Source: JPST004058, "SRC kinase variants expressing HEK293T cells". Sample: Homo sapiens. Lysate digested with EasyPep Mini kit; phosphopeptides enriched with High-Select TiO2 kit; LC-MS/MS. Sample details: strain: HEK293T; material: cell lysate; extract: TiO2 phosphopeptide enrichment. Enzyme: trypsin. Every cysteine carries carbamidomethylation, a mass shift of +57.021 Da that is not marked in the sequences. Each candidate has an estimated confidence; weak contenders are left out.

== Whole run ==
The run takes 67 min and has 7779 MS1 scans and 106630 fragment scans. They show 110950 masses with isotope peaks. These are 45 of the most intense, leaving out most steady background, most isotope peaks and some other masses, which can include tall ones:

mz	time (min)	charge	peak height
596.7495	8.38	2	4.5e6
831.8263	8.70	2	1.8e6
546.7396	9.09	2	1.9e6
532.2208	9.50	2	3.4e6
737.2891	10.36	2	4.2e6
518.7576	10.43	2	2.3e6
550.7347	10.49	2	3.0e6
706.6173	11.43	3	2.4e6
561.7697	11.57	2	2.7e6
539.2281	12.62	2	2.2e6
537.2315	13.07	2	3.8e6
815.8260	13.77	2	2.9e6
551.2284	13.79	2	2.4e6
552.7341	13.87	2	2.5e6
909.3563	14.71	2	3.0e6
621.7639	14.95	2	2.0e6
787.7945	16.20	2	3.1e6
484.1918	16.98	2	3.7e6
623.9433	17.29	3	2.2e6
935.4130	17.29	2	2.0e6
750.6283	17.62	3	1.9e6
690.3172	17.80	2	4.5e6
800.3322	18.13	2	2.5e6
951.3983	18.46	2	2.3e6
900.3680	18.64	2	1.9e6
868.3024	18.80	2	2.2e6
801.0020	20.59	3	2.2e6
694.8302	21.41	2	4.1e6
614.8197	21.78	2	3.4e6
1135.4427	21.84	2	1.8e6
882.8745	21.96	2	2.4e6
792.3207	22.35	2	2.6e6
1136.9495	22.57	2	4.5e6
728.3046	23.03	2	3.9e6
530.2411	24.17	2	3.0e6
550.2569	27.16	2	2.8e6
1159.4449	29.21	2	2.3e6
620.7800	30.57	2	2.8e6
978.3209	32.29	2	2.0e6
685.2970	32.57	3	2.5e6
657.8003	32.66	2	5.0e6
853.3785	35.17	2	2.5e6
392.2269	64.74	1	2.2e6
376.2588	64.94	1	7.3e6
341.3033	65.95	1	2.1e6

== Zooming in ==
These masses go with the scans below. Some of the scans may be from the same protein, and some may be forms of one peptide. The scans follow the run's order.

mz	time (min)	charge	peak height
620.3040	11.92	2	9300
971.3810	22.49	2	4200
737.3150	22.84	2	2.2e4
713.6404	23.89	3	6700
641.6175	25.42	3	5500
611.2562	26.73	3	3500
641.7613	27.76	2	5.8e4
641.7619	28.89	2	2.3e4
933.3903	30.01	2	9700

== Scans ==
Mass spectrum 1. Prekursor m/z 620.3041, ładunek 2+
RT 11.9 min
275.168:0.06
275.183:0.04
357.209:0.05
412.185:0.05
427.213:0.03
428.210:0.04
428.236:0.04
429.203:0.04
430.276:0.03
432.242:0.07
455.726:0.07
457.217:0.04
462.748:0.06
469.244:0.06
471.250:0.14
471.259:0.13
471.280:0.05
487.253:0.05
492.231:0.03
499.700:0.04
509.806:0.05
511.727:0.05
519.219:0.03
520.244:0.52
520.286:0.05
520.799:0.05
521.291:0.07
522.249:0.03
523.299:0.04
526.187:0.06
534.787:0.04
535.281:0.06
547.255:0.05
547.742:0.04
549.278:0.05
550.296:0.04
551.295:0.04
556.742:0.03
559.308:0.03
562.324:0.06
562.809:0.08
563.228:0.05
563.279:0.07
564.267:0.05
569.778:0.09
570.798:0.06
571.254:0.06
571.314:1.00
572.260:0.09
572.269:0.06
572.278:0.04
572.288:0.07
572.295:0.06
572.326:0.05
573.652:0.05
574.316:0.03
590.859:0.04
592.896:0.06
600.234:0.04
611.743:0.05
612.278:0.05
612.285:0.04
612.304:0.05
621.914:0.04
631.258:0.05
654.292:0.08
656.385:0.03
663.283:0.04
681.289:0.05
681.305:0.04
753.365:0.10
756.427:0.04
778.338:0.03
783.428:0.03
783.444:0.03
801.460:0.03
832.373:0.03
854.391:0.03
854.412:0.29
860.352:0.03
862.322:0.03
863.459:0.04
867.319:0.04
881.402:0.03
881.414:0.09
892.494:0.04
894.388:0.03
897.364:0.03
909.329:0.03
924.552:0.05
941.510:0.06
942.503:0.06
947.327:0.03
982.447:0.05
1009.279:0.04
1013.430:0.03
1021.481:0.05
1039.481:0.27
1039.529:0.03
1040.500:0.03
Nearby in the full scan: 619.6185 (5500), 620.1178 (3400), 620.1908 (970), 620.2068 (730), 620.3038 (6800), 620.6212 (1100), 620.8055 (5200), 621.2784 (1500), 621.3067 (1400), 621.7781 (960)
Putative peptide: TVGQTVKS[Phospho]PDK [0.99]
Ions assigned: 526.187 [y4], 654.292 [y5], 753.365 [y6], 854.412 [y7], 982.447 [y8], 1039.481 [y9], 520.244 [y9²⁺], 569.778 [y10²⁺], 487.253 [b5], 881.414 [b8], 547.255 [b10²⁺], 428.210 [y4-H3PO4], 756.427 [y7-H3PO4], 941.510 [y9-H3PO4], 1021.481 [y9-H2O], 471.259 [y9-H3PO4²⁺], 511.727 [y9-NH3²⁺], 520.799 [y10-H3PO4²⁺], 469.244 [b5-H2O], 783.428 [b8-H3PO4], 571.314 [prec-H3PO4²⁺]

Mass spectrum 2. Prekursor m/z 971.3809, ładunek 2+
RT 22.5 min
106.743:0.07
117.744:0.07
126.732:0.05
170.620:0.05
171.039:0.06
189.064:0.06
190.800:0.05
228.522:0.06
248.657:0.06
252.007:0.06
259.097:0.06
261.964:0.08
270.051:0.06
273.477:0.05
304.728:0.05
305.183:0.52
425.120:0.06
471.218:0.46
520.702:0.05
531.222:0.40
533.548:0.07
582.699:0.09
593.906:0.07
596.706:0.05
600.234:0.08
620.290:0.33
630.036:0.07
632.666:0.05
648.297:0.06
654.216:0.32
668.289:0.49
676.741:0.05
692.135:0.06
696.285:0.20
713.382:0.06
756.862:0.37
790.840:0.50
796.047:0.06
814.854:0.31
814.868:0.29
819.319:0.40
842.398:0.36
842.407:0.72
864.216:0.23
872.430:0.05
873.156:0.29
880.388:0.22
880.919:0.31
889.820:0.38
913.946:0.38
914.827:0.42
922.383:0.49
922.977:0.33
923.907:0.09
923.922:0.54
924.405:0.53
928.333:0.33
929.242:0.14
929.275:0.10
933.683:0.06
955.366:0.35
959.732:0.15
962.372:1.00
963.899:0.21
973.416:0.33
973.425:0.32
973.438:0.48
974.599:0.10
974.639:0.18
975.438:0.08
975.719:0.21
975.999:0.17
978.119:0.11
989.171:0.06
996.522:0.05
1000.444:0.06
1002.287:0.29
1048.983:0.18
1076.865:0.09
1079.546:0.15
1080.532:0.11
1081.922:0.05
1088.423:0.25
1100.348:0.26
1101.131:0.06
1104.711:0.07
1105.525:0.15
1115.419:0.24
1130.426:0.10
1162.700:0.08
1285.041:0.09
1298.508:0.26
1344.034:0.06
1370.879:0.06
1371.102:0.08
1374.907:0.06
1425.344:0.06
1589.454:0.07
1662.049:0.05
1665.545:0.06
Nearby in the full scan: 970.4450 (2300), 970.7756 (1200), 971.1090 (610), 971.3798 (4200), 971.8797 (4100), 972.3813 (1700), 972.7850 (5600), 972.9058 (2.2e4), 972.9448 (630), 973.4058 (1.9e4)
Putative peptide: YT[Phospho]EFY[Phospho]HVPTHSDASK [0.45]; or Y[Phospho]TEFY[Phospho]HVPTHSDASK [0.15]; or none of these [0.40]
Same sequence; the site is what is uncertain.
Ions assigned, assuming the first: 305.183 [y3], 842.398 [y8], 864.216 [b5], 1100.348 [b7], 922.383 [prec-H3PO4²⁺], 962.372 [prec-H2O²⁺]

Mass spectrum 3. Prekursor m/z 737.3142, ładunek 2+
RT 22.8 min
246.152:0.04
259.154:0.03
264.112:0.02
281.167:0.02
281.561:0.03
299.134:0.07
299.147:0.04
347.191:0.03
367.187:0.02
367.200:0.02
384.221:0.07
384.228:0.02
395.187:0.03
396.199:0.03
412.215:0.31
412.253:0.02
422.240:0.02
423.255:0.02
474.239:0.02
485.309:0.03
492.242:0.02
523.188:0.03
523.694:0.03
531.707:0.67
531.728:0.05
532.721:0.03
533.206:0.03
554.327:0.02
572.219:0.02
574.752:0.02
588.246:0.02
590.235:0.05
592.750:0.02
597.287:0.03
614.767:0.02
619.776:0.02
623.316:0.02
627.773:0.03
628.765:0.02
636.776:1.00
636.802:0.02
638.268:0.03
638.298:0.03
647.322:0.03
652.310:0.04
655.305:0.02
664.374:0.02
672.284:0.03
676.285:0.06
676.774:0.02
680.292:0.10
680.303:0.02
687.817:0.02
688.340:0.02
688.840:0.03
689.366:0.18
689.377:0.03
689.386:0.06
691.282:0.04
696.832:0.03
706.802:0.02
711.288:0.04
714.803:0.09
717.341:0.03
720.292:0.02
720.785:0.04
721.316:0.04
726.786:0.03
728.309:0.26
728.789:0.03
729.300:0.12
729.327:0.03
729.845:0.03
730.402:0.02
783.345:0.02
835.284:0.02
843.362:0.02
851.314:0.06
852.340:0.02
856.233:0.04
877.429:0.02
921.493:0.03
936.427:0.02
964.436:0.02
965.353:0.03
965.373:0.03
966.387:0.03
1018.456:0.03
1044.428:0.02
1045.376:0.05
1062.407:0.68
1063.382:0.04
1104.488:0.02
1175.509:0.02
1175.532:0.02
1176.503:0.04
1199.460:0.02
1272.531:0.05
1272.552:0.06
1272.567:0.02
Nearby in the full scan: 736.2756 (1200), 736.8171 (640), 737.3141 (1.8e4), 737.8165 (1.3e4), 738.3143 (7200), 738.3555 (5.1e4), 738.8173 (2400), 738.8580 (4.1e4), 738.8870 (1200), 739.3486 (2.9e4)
Putative peptide: NSPLPNCTY[Phospho]ATR [0.99]
Ions assigned: 590.235 [y4], 691.282 [y5], 851.314 [y6], 965.353 [y7], 1062.407 [y8], 531.707 [y8²⁺], 588.246 [y9²⁺], 1272.552 [y10], 636.776 [y10²⁺], 680.292 [y11²⁺], 299.134 [b3], 412.215 [b4], 623.316 [b6], 783.345 [b7], 572.219 [y4-H2O], 1045.376 [y8-NH3], 523.188 [y8-NH3²⁺], 627.773 [y10-H2O²⁺], 395.187 [b4-NH3], 492.242 [b5-NH3], 384.221 [a4], 728.309 [prec-H2O²⁺], 422.240 [internal PLPN], 523.694 [y8-NH3²⁺ 13C]

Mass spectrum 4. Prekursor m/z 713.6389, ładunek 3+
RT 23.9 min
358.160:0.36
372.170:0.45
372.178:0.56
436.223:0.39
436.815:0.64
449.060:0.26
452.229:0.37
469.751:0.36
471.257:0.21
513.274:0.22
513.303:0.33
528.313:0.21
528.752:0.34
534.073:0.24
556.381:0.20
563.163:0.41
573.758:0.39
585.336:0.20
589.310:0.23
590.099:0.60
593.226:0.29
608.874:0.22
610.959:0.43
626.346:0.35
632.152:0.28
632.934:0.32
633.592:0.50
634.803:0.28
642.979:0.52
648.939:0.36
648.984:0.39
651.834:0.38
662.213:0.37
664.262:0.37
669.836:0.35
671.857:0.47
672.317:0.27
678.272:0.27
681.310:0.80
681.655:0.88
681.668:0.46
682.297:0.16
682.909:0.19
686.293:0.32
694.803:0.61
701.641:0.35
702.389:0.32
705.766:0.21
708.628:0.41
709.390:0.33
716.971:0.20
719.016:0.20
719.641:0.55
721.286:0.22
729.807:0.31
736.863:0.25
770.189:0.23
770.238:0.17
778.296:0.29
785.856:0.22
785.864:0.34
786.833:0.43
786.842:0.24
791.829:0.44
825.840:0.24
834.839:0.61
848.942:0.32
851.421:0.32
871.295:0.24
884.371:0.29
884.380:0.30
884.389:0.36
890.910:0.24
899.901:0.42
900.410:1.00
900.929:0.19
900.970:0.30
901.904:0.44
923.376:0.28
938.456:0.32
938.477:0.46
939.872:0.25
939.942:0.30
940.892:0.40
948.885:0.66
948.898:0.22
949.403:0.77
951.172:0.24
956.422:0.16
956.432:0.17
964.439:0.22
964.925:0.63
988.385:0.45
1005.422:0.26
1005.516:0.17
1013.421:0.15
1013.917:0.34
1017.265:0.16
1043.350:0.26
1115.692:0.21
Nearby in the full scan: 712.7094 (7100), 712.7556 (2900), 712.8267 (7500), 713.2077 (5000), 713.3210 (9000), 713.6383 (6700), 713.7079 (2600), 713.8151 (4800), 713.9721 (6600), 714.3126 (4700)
Putative peptide: IEEVLS[Phospho]PEGS[Phospho]PSKS[Phospho]PSKK [0.60]; or IEEVLS[Phospho]PEGS[Phospho]PSKSPS[Phospho]KK [0.15]; or none of these [0.25]
Same sequence; the site is what is uncertain.
Ions assigned, assuming the first: 938.477 [y8], 694.803 [y12²⁺], 778.296 [y13²⁺], 834.839 [y14²⁺], 884.371 [y15²⁺], 948.898 [y16²⁺], 632.934 [y16³⁺], 1013.421 [y17²⁺], 372.178 [b3], 528.313 [y5-H3PO4], 686.293 [y12-NH3²⁺], 785.856 [y14-H3PO4²⁺], 825.840 [y14-H2O²⁺], 899.901 [y16-H3PO4²⁺], 964.439 [y17-H3PO4²⁺], 791.829 [b14-H3PO4²⁺], 988.385 [b17-NH3²⁺], 1013.917 [y17²⁺ 13C]

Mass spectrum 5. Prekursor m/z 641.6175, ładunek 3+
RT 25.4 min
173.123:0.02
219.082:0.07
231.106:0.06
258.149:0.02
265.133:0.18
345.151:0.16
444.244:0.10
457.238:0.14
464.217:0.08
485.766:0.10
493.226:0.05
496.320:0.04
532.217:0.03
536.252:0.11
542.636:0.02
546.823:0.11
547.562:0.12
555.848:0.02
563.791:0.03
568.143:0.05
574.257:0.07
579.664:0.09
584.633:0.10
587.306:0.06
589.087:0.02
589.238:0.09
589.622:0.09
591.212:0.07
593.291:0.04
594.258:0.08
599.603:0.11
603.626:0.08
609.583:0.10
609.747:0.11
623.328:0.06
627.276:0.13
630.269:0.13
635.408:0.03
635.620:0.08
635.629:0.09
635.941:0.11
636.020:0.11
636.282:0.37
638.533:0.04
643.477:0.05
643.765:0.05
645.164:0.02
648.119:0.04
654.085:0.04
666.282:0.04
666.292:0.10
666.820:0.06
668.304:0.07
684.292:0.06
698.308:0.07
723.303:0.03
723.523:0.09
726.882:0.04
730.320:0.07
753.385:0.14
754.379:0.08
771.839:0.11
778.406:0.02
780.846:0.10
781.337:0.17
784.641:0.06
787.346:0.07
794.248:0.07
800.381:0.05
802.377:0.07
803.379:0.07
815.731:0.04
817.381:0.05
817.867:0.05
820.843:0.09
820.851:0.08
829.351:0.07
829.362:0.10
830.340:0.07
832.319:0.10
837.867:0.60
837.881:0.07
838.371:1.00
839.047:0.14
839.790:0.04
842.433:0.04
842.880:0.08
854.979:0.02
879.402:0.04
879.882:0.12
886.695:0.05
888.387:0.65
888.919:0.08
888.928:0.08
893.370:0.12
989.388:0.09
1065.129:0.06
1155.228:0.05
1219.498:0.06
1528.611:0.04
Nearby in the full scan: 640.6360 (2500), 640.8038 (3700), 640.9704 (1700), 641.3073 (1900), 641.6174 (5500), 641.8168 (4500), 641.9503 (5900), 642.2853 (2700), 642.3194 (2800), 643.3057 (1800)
Putative peptide: FTNTQITEHY[Phospho]STCIK [0.98]
Ions assigned: 609.747 [y9²⁺], 666.292 [y10²⁺], 730.320 [y11²⁺], 780.846 [y12²⁺], 837.867 [y13²⁺], 888.387 [y14²⁺], 464.217 [b4], 832.319 [b13²⁺], 771.839 [y12-H2O²⁺], 829.351 [y13-NH3²⁺], 879.882 [y14-NH3²⁺], 345.151 [b3-H2O], 574.257 [b5-H2O], 635.620 [prec-H2O³⁺], 635.941 [prec-NH3³⁺], 444.244 [internal TQIT], 838.371 [y13²⁺ 13C]

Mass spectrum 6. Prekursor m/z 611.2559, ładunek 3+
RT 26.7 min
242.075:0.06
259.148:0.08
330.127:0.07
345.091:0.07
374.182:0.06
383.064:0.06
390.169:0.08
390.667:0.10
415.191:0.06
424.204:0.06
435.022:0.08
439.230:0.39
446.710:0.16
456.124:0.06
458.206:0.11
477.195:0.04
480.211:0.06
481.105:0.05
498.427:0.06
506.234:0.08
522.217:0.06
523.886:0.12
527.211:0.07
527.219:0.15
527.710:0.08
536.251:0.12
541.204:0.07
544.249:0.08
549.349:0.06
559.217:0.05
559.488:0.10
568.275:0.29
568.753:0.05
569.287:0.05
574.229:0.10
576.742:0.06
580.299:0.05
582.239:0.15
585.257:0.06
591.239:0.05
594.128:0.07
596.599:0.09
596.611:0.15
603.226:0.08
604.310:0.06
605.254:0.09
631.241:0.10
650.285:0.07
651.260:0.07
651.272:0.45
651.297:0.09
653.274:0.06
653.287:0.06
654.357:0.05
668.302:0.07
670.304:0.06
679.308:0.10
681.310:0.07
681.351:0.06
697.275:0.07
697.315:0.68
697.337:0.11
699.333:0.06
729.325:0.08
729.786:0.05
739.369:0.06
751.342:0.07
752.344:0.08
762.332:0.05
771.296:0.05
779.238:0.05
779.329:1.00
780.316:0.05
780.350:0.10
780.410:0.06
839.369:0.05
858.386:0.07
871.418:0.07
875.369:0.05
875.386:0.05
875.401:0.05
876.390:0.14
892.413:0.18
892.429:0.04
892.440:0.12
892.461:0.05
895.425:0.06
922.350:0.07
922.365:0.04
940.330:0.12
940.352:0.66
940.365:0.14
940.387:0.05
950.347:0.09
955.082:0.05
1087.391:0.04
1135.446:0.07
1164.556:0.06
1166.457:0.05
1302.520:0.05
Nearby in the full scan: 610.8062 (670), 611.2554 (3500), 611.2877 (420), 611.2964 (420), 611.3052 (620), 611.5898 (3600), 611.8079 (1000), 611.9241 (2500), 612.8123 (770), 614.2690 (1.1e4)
Putative peptide: SREYDQLY[Phospho]EEYTR [0.99]
Ions assigned: 439.230 [y3], 568.275 [y4], 697.315 [y5], 940.352 [y6], 527.219 [y7²⁺], 591.239 [y8²⁺], 536.251 [b4], 651.272 [b5], 779.329 [b6], 390.169 [b6²⁺], 892.413 [b7], 446.710 [b7²⁺], 1135.446 [b8], 697.275 [b10²⁺], 679.308 [y5-H2O], 922.350 [y6-H2O], 582.239 [y8-H2O²⁺], 875.386 [b7-NH3], 559.217 [b8-H2O²⁺], 751.342 [a6], 605.254 [prec-H2O³⁺]

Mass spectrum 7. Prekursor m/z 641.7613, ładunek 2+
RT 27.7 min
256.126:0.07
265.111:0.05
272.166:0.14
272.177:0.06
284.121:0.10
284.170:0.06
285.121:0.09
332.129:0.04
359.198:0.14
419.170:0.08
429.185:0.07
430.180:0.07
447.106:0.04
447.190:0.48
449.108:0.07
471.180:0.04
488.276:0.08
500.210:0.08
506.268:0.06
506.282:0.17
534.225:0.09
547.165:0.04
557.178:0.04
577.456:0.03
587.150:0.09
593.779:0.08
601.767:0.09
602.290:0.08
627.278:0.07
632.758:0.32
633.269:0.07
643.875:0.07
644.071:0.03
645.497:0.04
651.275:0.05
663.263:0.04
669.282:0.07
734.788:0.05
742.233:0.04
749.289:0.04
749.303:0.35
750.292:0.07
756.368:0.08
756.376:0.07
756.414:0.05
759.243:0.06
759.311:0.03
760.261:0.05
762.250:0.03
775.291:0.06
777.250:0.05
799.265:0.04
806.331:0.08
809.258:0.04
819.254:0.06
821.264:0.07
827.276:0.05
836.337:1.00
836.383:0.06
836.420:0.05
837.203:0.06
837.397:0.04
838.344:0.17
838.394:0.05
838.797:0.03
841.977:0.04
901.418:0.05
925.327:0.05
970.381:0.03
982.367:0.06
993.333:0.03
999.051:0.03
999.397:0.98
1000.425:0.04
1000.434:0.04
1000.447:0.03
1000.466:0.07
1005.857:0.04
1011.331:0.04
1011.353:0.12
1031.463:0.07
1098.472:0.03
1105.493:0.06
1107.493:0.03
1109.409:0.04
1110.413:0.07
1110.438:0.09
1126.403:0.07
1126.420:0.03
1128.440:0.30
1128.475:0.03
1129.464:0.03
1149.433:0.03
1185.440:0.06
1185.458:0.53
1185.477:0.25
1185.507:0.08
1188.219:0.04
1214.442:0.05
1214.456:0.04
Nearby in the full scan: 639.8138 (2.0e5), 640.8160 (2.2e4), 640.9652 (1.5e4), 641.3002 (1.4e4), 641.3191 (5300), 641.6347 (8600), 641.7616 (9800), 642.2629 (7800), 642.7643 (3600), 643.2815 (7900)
Putative peptide: PGEYSY[Phospho]FSPR [0.99]
Ions assigned: 359.198 [y3], 506.268 [y4], 749.303 [y5], 836.337 [y6], 999.397 [y7], 500.210 [y7²⁺], 1128.440 [y8], 1185.458 [y9], 284.121 [b3], 447.190 [b4], 534.225 [b5], 777.250 [b6], 1011.353 [b8], 982.367 [y7-NH3], 1110.438 [y8-H2O], 429.185 [b4-H2O], 759.243 [b6-H2O], 993.333 [b8-H2O], 256.126 [a3], 632.758 [prec-H2O²⁺]

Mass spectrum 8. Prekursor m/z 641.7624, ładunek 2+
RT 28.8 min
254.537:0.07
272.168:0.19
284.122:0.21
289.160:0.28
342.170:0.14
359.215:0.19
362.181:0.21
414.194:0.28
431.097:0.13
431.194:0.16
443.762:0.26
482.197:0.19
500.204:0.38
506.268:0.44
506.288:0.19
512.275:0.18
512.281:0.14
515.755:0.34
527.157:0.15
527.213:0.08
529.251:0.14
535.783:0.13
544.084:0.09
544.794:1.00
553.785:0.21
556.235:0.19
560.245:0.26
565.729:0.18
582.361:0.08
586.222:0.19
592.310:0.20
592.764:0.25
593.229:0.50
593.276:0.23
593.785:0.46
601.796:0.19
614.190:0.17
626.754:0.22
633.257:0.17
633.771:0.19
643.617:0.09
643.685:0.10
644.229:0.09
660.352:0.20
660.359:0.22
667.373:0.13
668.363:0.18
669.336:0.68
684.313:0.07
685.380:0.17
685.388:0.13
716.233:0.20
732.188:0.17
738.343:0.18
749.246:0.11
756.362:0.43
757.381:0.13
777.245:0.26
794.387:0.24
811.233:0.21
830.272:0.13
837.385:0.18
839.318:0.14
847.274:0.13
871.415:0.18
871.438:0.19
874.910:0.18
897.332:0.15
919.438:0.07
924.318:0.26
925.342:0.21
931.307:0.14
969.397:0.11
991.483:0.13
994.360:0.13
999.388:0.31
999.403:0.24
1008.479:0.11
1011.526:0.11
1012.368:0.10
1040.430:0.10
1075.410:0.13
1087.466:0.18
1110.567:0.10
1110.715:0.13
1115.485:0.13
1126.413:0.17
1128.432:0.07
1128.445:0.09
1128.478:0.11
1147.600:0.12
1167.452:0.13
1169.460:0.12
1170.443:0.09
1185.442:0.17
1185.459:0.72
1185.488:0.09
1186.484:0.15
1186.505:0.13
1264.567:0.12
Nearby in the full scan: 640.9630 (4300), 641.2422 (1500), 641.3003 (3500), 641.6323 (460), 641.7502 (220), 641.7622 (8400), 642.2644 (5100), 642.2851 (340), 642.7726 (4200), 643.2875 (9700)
The same precursor as scan 7. A modification may sit on another residue here, which would move the fragments between the two sites. Shared peaks include scan 7's b3, b6, y4, y7, y7²⁺, y8 and y9.
Putative peptide: PGEY[Phospho]SYFSPR [0.99]
Ions assigned: 272.168 [y2], 506.268 [y4], 669.336 [y5], 756.362 [y6], 999.403 [y7], 500.204 [y7²⁺], 1128.445 [y8], 1185.459 [y9], 593.229 [y9²⁺], 284.122 [b3], 527.157 [b4], 614.190 [b5], 777.245 [b6], 924.318 [b7], 738.343 [y6-H2O], 1167.452 [y9-H2O], 592.764 [prec-H3PO4²⁺], 633.257 [prec-NH3²⁺]

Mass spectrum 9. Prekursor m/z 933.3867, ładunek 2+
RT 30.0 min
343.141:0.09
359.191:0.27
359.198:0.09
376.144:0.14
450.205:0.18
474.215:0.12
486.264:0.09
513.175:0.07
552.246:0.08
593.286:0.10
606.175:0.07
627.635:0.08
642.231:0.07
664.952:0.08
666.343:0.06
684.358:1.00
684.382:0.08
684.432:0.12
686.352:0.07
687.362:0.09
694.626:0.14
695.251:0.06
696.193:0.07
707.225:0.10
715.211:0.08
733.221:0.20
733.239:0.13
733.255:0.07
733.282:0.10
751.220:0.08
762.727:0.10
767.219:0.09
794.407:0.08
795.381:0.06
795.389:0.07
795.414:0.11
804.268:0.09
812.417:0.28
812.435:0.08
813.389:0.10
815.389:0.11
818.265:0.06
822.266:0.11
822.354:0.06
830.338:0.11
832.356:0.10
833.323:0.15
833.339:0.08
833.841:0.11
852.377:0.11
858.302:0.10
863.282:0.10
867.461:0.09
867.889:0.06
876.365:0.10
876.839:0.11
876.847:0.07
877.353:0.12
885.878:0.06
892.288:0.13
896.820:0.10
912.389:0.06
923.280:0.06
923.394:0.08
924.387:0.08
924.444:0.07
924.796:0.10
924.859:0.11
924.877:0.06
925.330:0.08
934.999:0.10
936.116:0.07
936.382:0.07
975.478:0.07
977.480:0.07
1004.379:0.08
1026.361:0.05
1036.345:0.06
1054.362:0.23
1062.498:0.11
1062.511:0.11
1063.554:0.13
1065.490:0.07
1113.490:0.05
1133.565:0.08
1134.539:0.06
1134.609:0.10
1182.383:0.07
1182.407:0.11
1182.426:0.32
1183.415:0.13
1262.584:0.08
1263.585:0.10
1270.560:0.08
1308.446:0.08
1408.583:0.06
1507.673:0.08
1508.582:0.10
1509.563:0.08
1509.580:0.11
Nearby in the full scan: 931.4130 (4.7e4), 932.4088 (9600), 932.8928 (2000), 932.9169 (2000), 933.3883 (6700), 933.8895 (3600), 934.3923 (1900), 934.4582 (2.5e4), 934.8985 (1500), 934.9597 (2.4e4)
Putative peptide: ISCY[Phospho]EASYQPLDPDK [0.99]
Ions assigned: 359.191 [y3], 474.215 [y4], 684.358 [y6], 812.417 [y7], 975.478 [y8], 1062.511 [y9], 1133.565 [y10], 1262.584 [y11], 833.323 [y13²⁺], 876.847 [y14²⁺], 733.221 [b5], 804.268 [b6], 1054.362 [b8], 1182.426 [b9], 666.343 [y6-H2O], 794.407 [y7-H2O], 795.389 [y7-NH3], 343.141 [b3-H2O], 715.211 [b5-H2O], 1036.345 [b8-H2O], 1026.361 [a8], 924.387 [prec-H2O²⁺], 924.877 [prec-NH3²⁺], 877.353 [y14²⁺ 13C], 1263.585 [y11 13C]

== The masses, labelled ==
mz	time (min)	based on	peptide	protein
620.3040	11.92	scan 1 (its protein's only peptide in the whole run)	TVGQTVKS[Phospho]PDK	KATNBL1 (rests on one peptide)
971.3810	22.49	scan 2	YT[Phospho]EFY[Phospho]HVPTHSDASK (only a guess)	PDLIM5, if the peptide is right
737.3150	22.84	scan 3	NSPLPNCTY[Phospho]ATR	TJAP1
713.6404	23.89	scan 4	IEEVLS[Phospho]PEGS[Phospho]PSKS[Phospho]PSKK (uncertain)	ADD3, if the peptide is right
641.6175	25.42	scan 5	FTNTQITEHY[Phospho]STCIK	NCAPH
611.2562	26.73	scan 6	SREYDQLY[Phospho]EEYTR	PIK3R2
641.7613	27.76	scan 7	PGEYSY[Phospho]FSPR	NCAPH
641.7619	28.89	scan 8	PGEY[Phospho]SYFSPR	NCAPH
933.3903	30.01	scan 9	ISCY[Phospho]EASYQPLDPDK	PFKFB3

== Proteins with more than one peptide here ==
- Scans 5, 7 and 8: 2 peptides of Condensin complex subunit 2 (NCAPH, Q15003). These scans cover residues 102-116 and 425-434 of its 741 residues.